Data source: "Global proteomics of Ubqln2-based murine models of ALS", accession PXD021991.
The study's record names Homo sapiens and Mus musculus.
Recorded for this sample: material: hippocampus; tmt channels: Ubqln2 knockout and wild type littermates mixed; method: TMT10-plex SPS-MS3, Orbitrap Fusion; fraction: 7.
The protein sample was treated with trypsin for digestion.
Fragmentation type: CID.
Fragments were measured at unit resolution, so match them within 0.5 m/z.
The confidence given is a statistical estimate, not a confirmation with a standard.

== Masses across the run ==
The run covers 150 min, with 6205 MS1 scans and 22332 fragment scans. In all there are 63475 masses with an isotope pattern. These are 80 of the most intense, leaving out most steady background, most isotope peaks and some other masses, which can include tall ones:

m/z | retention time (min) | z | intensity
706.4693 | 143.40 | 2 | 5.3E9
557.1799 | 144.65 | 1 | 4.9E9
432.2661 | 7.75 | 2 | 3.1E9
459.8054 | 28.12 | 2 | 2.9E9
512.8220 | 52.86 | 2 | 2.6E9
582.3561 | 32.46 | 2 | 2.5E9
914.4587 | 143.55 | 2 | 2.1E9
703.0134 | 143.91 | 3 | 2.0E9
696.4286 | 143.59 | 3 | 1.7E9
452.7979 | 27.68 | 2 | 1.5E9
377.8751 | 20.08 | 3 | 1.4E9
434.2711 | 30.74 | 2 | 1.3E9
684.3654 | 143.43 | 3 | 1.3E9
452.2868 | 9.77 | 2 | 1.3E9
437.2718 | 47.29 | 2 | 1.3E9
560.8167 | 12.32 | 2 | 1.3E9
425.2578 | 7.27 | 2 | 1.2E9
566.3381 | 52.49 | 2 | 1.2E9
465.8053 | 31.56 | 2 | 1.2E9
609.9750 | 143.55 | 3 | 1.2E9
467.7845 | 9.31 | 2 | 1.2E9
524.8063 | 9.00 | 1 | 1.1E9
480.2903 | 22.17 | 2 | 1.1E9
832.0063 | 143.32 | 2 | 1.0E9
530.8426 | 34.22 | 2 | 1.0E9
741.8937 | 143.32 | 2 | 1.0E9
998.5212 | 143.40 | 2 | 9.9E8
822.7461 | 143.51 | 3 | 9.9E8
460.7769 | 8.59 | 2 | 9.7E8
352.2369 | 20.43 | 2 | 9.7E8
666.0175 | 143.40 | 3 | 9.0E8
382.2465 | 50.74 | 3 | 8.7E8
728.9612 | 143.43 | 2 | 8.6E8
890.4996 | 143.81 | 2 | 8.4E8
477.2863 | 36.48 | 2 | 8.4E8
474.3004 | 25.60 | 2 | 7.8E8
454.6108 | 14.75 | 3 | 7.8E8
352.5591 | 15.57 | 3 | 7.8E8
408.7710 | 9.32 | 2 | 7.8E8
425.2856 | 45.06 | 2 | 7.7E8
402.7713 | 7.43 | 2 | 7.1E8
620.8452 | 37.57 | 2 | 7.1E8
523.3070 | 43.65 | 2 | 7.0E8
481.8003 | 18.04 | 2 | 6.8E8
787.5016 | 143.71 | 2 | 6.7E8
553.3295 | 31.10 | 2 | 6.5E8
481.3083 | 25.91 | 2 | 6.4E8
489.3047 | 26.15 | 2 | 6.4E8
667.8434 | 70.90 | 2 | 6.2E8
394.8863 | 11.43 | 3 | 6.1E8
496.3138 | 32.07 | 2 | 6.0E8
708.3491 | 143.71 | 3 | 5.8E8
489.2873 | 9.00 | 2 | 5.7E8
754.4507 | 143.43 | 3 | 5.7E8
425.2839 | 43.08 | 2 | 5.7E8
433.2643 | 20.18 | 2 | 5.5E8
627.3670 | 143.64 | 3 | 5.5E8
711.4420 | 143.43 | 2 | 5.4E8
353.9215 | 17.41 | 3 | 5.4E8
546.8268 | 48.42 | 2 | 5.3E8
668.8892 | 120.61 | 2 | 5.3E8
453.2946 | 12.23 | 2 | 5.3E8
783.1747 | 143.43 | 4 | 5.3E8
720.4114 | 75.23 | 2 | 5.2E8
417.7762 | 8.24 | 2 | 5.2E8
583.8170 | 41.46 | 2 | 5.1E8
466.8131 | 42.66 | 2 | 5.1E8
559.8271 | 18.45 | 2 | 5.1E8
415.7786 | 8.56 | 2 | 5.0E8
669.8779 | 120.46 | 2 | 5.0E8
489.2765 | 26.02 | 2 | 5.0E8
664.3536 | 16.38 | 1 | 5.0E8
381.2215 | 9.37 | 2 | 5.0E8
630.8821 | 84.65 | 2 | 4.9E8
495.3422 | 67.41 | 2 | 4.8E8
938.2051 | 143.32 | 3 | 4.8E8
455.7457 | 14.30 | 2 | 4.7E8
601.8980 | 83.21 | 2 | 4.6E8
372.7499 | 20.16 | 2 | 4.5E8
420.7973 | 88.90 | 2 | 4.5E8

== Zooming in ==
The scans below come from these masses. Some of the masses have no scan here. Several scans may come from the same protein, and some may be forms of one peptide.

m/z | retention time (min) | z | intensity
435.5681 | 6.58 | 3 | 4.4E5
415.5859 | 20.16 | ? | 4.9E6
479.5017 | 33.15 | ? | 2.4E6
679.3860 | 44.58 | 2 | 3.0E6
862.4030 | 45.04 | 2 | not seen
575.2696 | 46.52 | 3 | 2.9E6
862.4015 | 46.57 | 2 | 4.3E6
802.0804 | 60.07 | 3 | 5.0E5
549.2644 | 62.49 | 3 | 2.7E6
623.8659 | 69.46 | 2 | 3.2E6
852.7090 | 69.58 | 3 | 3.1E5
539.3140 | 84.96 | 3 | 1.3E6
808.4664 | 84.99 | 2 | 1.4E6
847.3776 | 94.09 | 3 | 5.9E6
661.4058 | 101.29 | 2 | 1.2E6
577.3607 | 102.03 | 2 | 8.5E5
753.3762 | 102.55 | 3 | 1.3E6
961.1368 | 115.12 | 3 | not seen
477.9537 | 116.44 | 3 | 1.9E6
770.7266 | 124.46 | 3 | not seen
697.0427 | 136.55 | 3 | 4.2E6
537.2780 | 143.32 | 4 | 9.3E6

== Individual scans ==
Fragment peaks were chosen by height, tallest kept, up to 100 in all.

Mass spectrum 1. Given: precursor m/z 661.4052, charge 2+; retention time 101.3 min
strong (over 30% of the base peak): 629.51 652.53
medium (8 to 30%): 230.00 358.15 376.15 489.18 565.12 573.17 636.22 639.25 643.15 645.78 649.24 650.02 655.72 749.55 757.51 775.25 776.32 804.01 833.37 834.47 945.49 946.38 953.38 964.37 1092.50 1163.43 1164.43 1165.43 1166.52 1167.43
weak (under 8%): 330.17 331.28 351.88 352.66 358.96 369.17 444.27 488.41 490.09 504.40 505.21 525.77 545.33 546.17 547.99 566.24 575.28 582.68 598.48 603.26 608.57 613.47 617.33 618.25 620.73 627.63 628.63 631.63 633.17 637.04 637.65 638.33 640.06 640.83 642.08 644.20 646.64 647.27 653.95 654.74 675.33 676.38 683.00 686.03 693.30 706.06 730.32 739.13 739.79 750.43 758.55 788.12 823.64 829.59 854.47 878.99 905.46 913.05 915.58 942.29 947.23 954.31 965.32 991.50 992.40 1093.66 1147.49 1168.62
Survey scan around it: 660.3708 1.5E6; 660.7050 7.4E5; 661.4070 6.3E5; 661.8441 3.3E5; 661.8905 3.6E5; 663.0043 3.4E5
Matches:
1. (tmt)-TLELAPVPPR | 90%
Peaks accounted for:
| m/z | ion |
|---|---|
| 369.17 | y3 |
| 565.12 | y5 |
| 636.22 | y6 |
| 749.55 | y7 |
| 991.50 | y9 |
| 444.27 | b2 |
| 573.17 | b3 |
| 757.51 | b5 |
| 854.47 | b6 |
| 953.38 | b7 |
| 1147.49 | b9 |
| 545.33 | a3 |
| 652.53 | parent-H2O^2+ |
| 566.24 | y5 isotope |
| 750.43 | y7 isotope |
| 758.55 | b5 isotope |
| 954.31 | b7 isotope |

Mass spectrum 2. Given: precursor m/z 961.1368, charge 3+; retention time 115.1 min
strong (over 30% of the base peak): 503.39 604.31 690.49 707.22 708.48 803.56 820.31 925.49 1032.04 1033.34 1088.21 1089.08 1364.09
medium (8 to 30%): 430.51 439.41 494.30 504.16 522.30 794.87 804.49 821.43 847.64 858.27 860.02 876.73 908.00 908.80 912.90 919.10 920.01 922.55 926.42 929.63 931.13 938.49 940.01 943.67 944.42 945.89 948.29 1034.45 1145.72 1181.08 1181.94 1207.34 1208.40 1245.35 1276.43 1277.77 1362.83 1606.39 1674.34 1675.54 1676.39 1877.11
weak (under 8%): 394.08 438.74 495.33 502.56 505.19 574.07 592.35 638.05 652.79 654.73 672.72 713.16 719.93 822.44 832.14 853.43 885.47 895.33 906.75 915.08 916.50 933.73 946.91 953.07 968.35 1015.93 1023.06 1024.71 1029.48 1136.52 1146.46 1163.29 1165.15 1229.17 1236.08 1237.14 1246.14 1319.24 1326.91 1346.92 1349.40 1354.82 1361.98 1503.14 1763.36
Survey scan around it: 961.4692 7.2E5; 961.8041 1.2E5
Matches:
1. (tmt)-YQADIPDMLPEGDSDEREQSK(tmt) | 99%
Peaks accounted for:
| m/z | ion |
|---|---|
| 438.74 | y5^2+ |
| 1207.34 | y8 |
| 604.31 | y8^2+ |
| 690.49 | y10^2+ |
| 803.56 | y12^2+ |
| 860.02 | y13^2+ |
| 925.49 | y14^2+ |
| 1088.21 | y17^2+ |
| 1181.08 | y19^2+ |
| 707.22 | b4 |
| 820.31 | b5 |
| 1163.29 | b8 |
| 1276.43 | b9 |
| 1674.34 | b13 |
| 858.27 | y5-H2O |
| 929.63 | b15-H2O^2+ |
| 503.39 | y11^3+ or y6^2+ |
| 1145.72 | b18^2+ or y18^2+ |
| 821.43 | b5 isotope |

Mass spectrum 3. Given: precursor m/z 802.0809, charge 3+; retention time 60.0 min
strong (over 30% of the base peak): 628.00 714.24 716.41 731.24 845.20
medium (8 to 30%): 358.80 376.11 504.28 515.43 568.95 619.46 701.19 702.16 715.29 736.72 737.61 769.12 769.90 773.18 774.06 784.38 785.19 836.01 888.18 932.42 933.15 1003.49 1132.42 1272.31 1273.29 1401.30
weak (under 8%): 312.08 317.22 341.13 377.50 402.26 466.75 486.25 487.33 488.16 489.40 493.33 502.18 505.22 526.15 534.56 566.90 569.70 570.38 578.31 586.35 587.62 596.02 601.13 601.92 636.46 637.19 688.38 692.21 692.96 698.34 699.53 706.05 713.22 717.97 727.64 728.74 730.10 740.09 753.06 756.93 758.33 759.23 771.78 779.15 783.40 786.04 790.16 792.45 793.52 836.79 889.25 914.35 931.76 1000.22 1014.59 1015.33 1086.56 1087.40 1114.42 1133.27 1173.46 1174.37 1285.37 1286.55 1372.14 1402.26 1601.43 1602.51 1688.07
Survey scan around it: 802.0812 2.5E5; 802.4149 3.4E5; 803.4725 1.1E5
Matches:
1. (tmt)-SPTAQSPTSSVEAESPDQK(tmt) | 99%
Peaks accounted for:
| m/z | ion |
|---|---|
| 376.11 | y1 |
| 504.28 | y2 |
| 619.46 | y3 |
| 716.41 | y4 |
| 358.80 | y4^2+ |
| 932.42 | y6 |
| 1003.49 | y7 |
| 1132.42 | y8 |
| 317.22 | b1 |
| 515.43 | b3 |
| 586.35 | b4 |
| 714.24 | b5 |
| 1086.56 | b9 |
| 1173.46 | b10 |
| 1272.31 | b11 |
| 701.19 | b12^2+ |
| 736.72 | b13^2+ |
| 845.20 | b15^2+ |
| 486.25 | y2-H2O |
| 698.34 | y4-H2O |
| 914.35 | y6-H2O |
| 1114.42 | y8-H2O |
| 783.40 | b6-H2O |
| 784.38 | b6-NH3 |
| 628.00 | b11-H2O^2+ |
| 836.01 | b15-H2O^2+ |
| 505.22 | y2 isotope |
| 715.29 | b5 isotope |
| 785.19 | b6-NH3 isotope |
| 1087.40 | b9 isotope |
| 1133.27 | y8 isotope |
| 1273.29 | b11 isotope |

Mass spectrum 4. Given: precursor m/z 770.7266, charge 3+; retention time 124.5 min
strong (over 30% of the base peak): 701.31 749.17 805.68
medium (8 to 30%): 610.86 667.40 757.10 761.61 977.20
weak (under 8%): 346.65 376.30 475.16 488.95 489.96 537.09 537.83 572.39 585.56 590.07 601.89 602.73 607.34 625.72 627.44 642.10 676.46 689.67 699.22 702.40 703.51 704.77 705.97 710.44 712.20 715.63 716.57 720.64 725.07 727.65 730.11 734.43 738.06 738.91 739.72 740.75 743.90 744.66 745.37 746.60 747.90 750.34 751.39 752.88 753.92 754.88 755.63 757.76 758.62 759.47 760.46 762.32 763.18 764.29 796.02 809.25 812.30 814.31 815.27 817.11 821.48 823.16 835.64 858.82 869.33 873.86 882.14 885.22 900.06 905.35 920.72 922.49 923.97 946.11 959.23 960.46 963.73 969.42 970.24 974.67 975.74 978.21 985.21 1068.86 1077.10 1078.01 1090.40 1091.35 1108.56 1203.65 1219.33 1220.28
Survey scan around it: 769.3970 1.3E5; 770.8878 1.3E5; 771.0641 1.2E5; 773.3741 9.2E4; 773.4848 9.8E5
Matches:
1. (tmt)-SATESADSIEIYIPEAQTR | 99%
Peaks accounted for:
| m/z | ion |
|---|---|
| 701.31 | y6 |
| 814.31 | y7 |
| 977.20 | y8 |
| 1090.40 | y9 |
| 1219.33 | y10 |
| 1091.35 | b9 |
| 1220.28 | b10 |
| 610.86 | b10^2+ |
| 667.40 | b11^2+ |
| 749.17 | b12^2+ |
| 805.68 | b13^2+ |
| 702.40 | y6 isotope |

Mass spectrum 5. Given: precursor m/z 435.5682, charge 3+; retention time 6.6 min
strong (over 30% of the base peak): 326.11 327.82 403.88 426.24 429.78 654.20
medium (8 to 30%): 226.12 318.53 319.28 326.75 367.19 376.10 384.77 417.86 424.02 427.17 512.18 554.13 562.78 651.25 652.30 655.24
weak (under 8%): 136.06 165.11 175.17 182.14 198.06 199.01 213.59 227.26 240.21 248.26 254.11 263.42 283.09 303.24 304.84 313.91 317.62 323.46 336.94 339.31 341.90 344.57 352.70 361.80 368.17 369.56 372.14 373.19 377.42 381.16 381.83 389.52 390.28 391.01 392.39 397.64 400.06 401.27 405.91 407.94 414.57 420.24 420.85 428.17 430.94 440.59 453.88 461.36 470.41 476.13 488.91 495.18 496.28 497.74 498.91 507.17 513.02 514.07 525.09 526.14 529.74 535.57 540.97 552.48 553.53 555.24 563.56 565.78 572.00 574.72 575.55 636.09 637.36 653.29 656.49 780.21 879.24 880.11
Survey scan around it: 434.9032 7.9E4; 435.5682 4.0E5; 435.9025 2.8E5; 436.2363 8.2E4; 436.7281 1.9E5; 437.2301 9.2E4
Matches:
1. (tmt)-HASEPQPGPR | 99%
Peaks accounted for:
| m/z | ion |
|---|---|
| 426.24 | y4 |
| 554.13 | y5 |
| 651.25 | y6 |
| 326.11 | y6^2+ |
| 367.19 | b1 |
| 525.09 | b3 |
| 654.20 | b4 |
| 327.82 | b4^2+ |
| 376.10 | b5^2+ |
| 565.78 | b9^2+ |
| 429.78 | parent-H2O^3+ |
| 368.17 | b1 isotope |
| 427.17 | y4 isotope |
| 526.14 | b3 isotope |
| 555.24 | y5 isotope |
| 652.30 | y6 isotope |
| 655.24 | b4 isotope |

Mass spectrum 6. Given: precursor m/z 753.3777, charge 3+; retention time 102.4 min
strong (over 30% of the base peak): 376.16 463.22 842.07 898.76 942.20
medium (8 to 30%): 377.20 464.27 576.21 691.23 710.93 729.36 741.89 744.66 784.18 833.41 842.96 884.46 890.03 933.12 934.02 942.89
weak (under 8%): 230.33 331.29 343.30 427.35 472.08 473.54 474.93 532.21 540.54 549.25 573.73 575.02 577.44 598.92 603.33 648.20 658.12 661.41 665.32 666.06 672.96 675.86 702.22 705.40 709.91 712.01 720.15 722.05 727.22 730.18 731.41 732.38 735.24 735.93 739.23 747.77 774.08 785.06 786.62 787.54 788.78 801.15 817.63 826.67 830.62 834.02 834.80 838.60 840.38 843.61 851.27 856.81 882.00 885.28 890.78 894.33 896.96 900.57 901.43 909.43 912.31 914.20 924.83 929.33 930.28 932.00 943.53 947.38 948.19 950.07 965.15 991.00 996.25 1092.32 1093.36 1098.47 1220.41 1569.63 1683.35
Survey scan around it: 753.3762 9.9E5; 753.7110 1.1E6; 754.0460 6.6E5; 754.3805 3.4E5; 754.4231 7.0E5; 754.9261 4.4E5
Matches:
1. QTIENSQGAYQEAFDISK(tmt) | 99%
Peaks accounted for:
| m/z | ion |
|---|---|
| 376.16 | y1 |
| 463.22 | y2 |
| 576.21 | y3 |
| 691.23 | y4 |
| 909.43 | y6 |
| 665.32 | y9^2+ |
| 729.36 | y11^2+ |
| 472.08 | b4 |
| 801.15 | b7 |
| 929.33 | b9 |
| 1092.32 | b10 |
| 1220.41 | b11 |
| 710.93 | b13^2+ |
| 842.07 | b15^2+ |
| 898.76 | b16^2+ |
| 942.20 | b17^2+ |
| 784.18 | b14^2+ or b7-NH3 |
| 933.12 | b17-H2O^2+ or b17-NH3^2+ |
| 377.20 | y1 isotope |
| 464.27 | y2 isotope |
| 930.28 | b9 isotope |

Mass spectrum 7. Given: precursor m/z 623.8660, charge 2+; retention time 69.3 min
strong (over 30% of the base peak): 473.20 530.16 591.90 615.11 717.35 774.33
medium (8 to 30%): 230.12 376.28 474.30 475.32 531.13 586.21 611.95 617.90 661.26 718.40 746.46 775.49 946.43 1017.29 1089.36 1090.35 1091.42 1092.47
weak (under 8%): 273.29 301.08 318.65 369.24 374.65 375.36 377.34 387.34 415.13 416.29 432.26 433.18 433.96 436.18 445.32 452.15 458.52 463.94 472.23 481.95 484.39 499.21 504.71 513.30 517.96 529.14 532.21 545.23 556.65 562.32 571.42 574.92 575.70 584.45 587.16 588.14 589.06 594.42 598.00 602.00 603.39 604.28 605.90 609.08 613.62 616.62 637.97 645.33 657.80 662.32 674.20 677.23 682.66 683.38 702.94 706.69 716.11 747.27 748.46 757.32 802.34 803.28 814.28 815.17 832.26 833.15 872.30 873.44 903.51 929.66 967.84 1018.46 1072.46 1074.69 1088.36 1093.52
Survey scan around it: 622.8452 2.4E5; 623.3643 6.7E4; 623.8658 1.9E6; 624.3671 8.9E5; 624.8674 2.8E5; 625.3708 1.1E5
Matches:
1. (tmt)-ANDMLPK(tmt) | 98%
Peaks accounted for:
| m/z | ion |
|---|---|
| 376.28 | y1 |
| 473.20 | y2 |
| 586.21 | y3 |
| 717.35 | y4 |
| 946.43 | y6 |
| 301.08 | b1 |
| 415.13 | b2 |
| 530.16 | b3 |
| 661.26 | b4 |
| 774.33 | b5 |
| 615.11 | parent-H2O^2+ |
| 377.34 | y1 isotope |
| 474.30 | y2 isotope |
| 531.13 | b3 isotope |
| 587.16 | y3 isotope |
| 662.32 | b4 isotope |
| 718.40 | y4 isotope |
| 775.49 | b5 isotope |

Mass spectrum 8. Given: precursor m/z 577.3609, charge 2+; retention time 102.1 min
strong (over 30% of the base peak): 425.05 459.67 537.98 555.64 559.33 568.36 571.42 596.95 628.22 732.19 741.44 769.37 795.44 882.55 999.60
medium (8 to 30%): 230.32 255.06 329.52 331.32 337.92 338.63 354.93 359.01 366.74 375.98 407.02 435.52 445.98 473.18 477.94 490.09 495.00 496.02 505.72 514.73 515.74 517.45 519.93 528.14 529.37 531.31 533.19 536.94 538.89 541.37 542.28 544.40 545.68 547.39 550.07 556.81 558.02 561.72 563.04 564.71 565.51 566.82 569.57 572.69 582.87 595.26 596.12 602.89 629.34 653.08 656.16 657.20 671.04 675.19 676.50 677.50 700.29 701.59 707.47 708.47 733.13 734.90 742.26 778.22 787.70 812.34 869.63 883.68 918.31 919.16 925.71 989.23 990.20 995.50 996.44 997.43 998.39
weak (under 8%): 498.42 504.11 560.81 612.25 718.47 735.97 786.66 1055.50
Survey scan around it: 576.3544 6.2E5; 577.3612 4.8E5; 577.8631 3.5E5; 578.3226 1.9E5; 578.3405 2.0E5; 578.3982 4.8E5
Matches:
1. (tmt)-ESLPILPR | 98%
Peaks accounted for:
| m/z | ion |
|---|---|
| 498.42 | y4 |
| 595.26 | y5 |
| 708.47 | y6 |
| 795.44 | y7 |
| 359.01 | b1 |
| 559.33 | b3 |
| 769.37 | b5 |
| 882.55 | b6 |
| 541.37 | b3-H2O |
| 531.31 | a3 |
| 568.36 | parent-H2O^2+ |
| 596.12 | y5 isotope |
| 883.68 | b6 isotope |

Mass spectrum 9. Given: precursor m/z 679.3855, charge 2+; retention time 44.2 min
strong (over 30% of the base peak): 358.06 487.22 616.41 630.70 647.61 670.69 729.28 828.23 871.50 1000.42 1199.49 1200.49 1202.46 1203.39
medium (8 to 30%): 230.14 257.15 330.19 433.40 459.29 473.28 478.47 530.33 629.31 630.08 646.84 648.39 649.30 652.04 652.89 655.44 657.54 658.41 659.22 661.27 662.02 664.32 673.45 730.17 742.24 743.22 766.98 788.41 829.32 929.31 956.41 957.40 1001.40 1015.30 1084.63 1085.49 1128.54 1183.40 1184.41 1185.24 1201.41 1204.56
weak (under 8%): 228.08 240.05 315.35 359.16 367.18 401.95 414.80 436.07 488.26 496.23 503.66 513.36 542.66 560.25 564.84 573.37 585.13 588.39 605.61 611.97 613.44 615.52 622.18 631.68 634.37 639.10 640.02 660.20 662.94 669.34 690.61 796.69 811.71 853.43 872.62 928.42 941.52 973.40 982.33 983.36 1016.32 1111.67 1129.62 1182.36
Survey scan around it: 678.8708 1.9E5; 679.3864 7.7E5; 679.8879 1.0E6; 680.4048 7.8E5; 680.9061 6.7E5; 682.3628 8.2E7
Matches:
1. (tmt)-QEELVQQVR | 99%
Peaks accounted for:
| m/z | ion |
|---|---|
| 401.95 | y3 |
| 530.33 | y4 |
| 629.31 | y5 |
| 742.24 | y6 |
| 871.50 | y7 |
| 1000.42 | y8 |
| 358.06 | b1 |
| 487.22 | b2 |
| 616.41 | b3 |
| 729.28 | b4 |
| 828.23 | b5 |
| 956.41 | b6 |
| 1084.63 | b7 |
| 1183.40 | b8 |
| 853.43 | y7-H2O |
| 982.33 | y8-H2O |
| 330.19 | a1 |
| 459.29 | a2 |
| 928.42 | a6 |
| 670.69 | parent-H2O^2+ |
| 359.16 | b1 isotope |
| 488.26 | b2 isotope |
| 730.17 | b4 isotope |
| 829.32 | b5 isotope |
| 872.62 | y7 isotope |
| 957.40 | b6 isotope |
| 1001.40 | y8 isotope |
| 1085.49 | b7 isotope |
| 1184.41 | b8 isotope |

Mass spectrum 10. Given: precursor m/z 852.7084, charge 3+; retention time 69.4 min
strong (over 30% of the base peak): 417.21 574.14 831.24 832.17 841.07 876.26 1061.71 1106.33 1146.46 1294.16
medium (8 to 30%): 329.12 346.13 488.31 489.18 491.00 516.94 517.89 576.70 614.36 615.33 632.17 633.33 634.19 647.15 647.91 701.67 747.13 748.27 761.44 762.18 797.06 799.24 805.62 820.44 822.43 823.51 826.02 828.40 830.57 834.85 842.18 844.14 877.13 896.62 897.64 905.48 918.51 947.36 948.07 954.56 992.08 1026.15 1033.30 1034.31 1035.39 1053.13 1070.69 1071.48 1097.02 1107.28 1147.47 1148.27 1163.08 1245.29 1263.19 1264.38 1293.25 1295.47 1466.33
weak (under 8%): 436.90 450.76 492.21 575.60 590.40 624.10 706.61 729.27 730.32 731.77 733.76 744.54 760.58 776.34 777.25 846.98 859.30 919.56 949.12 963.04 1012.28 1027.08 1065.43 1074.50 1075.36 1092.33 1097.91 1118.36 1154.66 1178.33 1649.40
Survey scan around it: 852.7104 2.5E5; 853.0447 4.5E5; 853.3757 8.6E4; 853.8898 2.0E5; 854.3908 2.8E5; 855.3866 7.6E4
Matches:
1. (tmt)-NM(ox)PGDSADLFGDGSAEDGSAANGR | 98%
Peaks accounted for:
| m/z | ion |
|---|---|
| 346.13 | y3 |
| 417.21 | y4 |
| 488.31 | y5 |
| 747.13 | y8 |
| 876.26 | y9 |
| 947.36 | y10 |
| 491.00 | b2 |
| 1146.46 | b9 |
| 805.62 | b14^2+ |
| 841.07 | b15^2+ |
| 905.48 | b16^2+ |
| 963.04 | b17^2+ |
| 1070.69 | b20^2+ |
| 1106.33 | b21^2+ |
| 1163.08 | b22^2+ |
| 329.12 | y3-NH3 |
| 729.27 | y8-H2O |
| 730.32 | y8-NH3 |
| 859.30 | y9-NH3 |
| 832.17 | b15-H2O^2+ |
| 1061.71 | b20-H2O^2+ |
| 1097.02 | b21-H2O^2+ |
| 632.17 | y7 or y14^2+ |
| 762.18 | y16^2+ or b13^2+ |
| 1033.30 | b8 or y22^2+ |
| 877.13 | y9 isotope |
| 1147.47 | b9 isotope |

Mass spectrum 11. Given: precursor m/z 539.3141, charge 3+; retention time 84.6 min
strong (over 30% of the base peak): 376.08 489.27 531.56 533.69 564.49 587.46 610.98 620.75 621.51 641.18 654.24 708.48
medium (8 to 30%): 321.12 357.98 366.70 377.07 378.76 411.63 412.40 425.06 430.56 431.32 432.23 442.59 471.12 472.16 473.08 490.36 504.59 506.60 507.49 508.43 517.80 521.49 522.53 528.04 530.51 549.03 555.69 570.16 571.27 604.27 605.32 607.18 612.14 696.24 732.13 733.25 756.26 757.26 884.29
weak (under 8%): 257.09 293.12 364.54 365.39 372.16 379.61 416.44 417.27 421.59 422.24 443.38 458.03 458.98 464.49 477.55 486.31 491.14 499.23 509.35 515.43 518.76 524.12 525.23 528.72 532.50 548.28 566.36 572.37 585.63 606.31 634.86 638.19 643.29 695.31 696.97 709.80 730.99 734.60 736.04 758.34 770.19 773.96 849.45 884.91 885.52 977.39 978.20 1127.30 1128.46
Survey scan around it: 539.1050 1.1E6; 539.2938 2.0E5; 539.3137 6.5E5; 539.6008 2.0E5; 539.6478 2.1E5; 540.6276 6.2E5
Matches:
1. (tmt)-AMGPGIQQDIK(tmt) | 99%
Peaks accounted for:
| m/z | ion |
|---|---|
| 376.08 | y1 |
| 489.27 | y2 |
| 604.27 | y3 |
| 732.13 | y4 |
| 366.70 | y4^2+ |
| 430.56 | y5^2+ |
| 643.29 | b5 |
| 756.26 | b6 |
| 378.76 | b6^2+ |
| 884.29 | b7 |
| 442.59 | b7^2+ |
| 620.75 | b10^2+ |
| 471.12 | b3-H2O or y2-H2O |
| 564.49 | y8^2+ or b9^2+ |
| 377.07 | y1 isotope |
| 605.32 | y3 isotope |

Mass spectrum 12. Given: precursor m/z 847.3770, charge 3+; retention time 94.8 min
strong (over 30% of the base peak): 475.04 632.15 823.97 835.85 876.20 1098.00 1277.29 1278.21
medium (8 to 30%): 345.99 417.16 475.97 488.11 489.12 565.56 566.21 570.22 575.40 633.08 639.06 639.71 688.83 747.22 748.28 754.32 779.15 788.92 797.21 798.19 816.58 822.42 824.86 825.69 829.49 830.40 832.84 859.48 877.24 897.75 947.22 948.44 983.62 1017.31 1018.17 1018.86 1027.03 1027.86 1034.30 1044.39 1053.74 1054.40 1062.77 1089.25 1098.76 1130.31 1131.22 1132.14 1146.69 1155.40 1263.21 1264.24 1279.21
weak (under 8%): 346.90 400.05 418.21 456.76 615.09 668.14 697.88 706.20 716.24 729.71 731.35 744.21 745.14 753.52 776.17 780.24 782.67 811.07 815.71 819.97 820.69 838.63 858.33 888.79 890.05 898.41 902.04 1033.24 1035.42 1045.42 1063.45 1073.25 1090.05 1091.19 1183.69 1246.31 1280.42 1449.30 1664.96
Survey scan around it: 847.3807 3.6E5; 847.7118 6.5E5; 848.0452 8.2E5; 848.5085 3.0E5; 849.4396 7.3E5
Against scan 10, the neutral mass is about 15.99 Da lighter. Recurring here: that scan's y3, y4, y5, y8, y9 and y10. Moved by the same mass, divided by the ion's charge: scan 10's b2 to 475.04, b9 to 1130.31, b14^2+ to 797.21, b15^2+ to 832.84, b16^2+ to 897.75.
Matches:
1. (tmt)-NMPGDSADLFGDGSAEDGSAANGR | 99%
Peaks accounted for:
| m/z | ion |
|---|---|
| 345.99 | y3 |
| 417.16 | y4 |
| 488.11 | y5 |
| 632.15 | y7 |
| 747.22 | y8 |
| 876.20 | y9 |
| 947.22 | y10 |
| 1034.30 | y11 |
| 1091.19 | y12 |
| 1263.21 | y14 |
| 819.97 | y17^2+ |
| 1033.24 | y22^2+ |
| 475.04 | b2 |
| 744.21 | b5 |
| 1017.31 | b8 |
| 1130.31 | b9 |
| 1277.29 | b10 |
| 797.21 | b14^2+ |
| 832.84 | b15^2+ |
| 897.75 | b16^2+ |
| 1027.03 | b19^2+ |
| 1062.77 | b20^2+ |
| 1098.00 | b21^2+ |
| 1155.40 | b22^2+ |
| 400.05 | y4-NH3 |
| 615.09 | y7-NH3 |
| 1073.25 | y12-H2O |
| 1246.31 | y14-NH3 |
| 823.97 | b15-H2O^2+ |
| 418.21 | y4 isotope |
| 475.97 | b2 isotope |
| 489.12 | y5 isotope |
| 633.08 | y7 isotope |
| 748.28 | y8 isotope |
| 877.24 | y9 isotope |
| 1018.17 | b8 isotope |
| 1035.42 | y11 isotope |
| 1131.22 | b9 isotope |
| 1264.24 | y14 isotope |

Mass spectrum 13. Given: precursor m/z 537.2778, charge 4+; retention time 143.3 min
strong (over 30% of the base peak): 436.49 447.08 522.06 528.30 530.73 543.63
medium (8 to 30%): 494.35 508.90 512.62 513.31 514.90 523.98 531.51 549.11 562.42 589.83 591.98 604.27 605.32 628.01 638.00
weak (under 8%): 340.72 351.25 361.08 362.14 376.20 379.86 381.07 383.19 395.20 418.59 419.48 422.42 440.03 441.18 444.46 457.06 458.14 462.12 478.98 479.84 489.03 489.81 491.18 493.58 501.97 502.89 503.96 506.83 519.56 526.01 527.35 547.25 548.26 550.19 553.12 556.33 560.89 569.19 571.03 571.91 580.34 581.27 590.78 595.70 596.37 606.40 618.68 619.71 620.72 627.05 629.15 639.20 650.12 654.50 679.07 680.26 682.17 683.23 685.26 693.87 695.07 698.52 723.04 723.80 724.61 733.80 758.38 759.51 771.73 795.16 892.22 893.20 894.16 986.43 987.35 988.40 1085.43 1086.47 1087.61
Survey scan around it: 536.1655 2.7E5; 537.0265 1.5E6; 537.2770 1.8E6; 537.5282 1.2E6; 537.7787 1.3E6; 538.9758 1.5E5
Matches:
1. (tmt)-GFIGPGIDVPAPDMSTGER selected as M+1 | 99%
Peaks accounted for:
| m/z | ion |
|---|---|
| 361.08 | y3 |
| 462.12 | y4 |
| 549.11 | y5 |
| 680.26 | y6 |
| 795.16 | y7 |
| 892.22 | y8 |
| 447.08 | y8^2+ |
| 530.73 | y10^2+ |
| 638.00 | y12^2+ |
| 547.25 | b3 |
| 604.27 | b4 |
| 758.38 | b6 |
| 436.49 | b7^2+ |
| 986.43 | b8 |
| 543.63 | b9^2+ |
| 591.98 | b10^2+ |
| 362.14 | y3 isotope |
| 550.19 | y5 isotope |

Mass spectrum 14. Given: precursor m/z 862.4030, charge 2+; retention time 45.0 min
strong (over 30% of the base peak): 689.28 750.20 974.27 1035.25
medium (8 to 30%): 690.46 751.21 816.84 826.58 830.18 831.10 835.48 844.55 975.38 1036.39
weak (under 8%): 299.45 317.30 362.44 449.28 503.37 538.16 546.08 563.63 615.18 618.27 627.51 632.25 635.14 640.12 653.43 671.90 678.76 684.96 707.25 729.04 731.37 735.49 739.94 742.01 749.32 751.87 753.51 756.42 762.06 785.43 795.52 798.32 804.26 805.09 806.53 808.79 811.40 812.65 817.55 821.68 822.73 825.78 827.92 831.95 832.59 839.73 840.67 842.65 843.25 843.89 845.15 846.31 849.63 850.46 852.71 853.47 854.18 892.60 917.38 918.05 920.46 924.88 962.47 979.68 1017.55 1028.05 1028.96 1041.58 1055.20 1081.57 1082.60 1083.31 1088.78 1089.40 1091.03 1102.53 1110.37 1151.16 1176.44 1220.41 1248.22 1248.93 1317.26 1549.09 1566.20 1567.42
Matches:
1. (tmt)-C(cam)SSADGLDGPTMGAR | 90%
Peaks accounted for:
| m/z | ion |
|---|---|
| 632.25 | y6 |
| 689.28 | y7 |
| 917.38 | y9 |
| 974.27 | y10 |
| 1089.40 | y11 |
| 635.14 | b4 |
| 750.20 | b5 |
| 920.46 | b7 |
| 1035.25 | b8 |
| 690.46 | y7 isotope |
| 751.21 | b5 isotope |
| 975.38 | y10 isotope |
| 1036.39 | b8 isotope |

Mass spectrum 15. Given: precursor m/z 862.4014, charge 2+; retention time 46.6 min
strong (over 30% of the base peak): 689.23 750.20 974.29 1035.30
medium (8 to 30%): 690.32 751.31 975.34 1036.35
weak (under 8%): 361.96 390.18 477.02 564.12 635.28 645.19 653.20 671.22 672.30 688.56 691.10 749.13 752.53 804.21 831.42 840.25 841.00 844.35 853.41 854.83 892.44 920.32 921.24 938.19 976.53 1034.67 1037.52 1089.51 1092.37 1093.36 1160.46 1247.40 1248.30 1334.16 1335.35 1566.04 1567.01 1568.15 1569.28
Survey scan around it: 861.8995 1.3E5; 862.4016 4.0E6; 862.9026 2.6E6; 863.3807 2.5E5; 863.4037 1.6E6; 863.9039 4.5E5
The same precursor as scan 14, but 2 min later. Shared peaks include that scan's b4, b5, b7, b8, y7 and y10.
Matches:
1. (tmt)-C(cam)SSADGLDGPTMGAR | 99%
Peaks accounted for:
| m/z | ion |
|---|---|
| 689.23 | y7 |
| 804.21 | y8 |
| 974.29 | y10 |
| 1160.46 | y12 |
| 1247.40 | y13 |
| 390.18 | b1 |
| 564.12 | b3 |
| 635.28 | b4 |
| 750.20 | b5 |
| 920.32 | b7 |
| 1035.30 | b8 |
| 1092.37 | b9 |
| 671.22 | y7-H2O |
| 672.30 | y7-NH3 |
| 853.41 | parent-H2O^2+ |
| 690.32 | y7 isotope |
| 751.31 | b5 isotope |
| 921.24 | b7 isotope |
| 975.34 | y10 isotope |
| 1036.35 | b8 isotope |
| 1093.36 | b9 isotope |
| 1248.30 | y13 isotope |

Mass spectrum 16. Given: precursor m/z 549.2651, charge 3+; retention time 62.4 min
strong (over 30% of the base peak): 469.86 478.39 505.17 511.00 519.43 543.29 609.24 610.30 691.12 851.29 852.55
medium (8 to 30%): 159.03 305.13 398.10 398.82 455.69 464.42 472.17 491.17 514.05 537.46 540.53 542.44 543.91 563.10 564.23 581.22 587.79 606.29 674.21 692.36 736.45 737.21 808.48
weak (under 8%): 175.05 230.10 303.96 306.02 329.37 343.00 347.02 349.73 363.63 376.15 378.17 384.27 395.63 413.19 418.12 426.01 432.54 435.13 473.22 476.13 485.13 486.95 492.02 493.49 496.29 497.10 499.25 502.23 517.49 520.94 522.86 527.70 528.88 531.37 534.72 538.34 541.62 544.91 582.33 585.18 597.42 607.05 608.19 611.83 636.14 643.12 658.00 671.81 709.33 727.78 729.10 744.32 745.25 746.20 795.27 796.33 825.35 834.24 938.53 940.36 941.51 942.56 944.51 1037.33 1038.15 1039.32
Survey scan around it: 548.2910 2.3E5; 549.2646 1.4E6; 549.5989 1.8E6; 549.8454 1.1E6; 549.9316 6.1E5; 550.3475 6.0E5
Matches:
1. (tmt)-LEHWC(cam)QQMER | 99%
Peaks accounted for:
| m/z | ion |
|---|---|
| 175.05 | y1 |
| 303.96 | y2 |
| 435.13 | y3 |
| 563.10 | y4 |
| 691.12 | y5 |
| 851.29 | y6 |
| 1037.33 | y7 |
| 519.43 | y7^2+ |
| 587.79 | y8^2+ |
| 472.17 | b2 |
| 609.24 | b3 |
| 305.13 | b3^2+ |
| 795.27 | b4 |
| 398.10 | b4^2+ |
| 478.39 | b5^2+ |
| 542.44 | b6^2+ |
| 606.29 | b7^2+ |
| 736.45 | b9^2+ |
| 674.21 | y5-NH3 |
| 581.22 | a3 |
| 543.29 | parent-H2O^3+ |
| 159.03 | immonium W |
| 473.22 | b2 isotope |
| 610.30 | b3 isotope |
| 796.33 | b4 isotope |

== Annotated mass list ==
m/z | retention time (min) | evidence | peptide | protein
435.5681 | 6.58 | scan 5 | (tmt)-HASEPQPGPR | Dlgap3
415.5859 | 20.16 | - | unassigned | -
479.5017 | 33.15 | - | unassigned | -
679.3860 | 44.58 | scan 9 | (tmt)-QEELVQQVR | Mbd3
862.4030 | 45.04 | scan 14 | (tmt)-C(cam)SSADGLDGPTMGAR | Dlgap3
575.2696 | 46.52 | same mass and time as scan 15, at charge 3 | (tmt)-C(cam)SSADGLDGPTMGAR | Dlgap3
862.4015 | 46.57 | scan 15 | (tmt)-C(cam)SSADGLDGPTMGAR | Dlgap3
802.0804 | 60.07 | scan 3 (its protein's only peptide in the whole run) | (tmt)-SPTAQSPTSSVEAESPDQK(tmt) | Gramd2b (rests on one peptide)
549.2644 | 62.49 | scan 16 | (tmt)-LEHWC(cam)QQMER | Dlgap3
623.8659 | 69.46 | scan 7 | (tmt)-ANDMLPK(tmt) | Abl2
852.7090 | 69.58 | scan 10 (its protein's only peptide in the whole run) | (tmt)-NM(ox)PGDSADLFGDGSAEDGSAANGR | Atcay (rests on one peptide)
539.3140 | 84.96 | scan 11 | (tmt)-AMGPGIQQDIK(tmt) | Mtor
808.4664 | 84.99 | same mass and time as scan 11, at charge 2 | (tmt)-AMGPGIQQDIK(tmt) | Mtor
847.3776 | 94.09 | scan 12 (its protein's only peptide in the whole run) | (tmt)-NMPGDSADLFGDGSAEDGSAANGR | Atcay (rests on one peptide)
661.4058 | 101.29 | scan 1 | (tmt)-TLELAPVPPR | Dlgap3
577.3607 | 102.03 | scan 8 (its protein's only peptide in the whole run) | (tmt)-ESLPILPR | Wdcp (rests on one peptide)
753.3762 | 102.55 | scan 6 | QTIENSQGAYQEAFDISK(tmt) | Ywhaq
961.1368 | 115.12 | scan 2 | (tmt)-YQADIPDMLPEGDSDEREQSK(tmt) | Mta3
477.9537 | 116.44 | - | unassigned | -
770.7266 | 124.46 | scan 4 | (tmt)-SATESADSIEIYIPEAQTR | Dlgap3
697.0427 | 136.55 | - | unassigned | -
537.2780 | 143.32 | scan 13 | (tmt)-GFIGPGIDVPAPDMSTGER selected as M+1 | Glud1

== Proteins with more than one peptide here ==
- Scans 1, 4, 5, 14, 15 and 16: 5 peptides of Disks large-associated protein 3 (Dlgap3, Q6PFD5). These scans cover residues 577-601, 710-719, 807-816 and 958-976 of its 977 residues.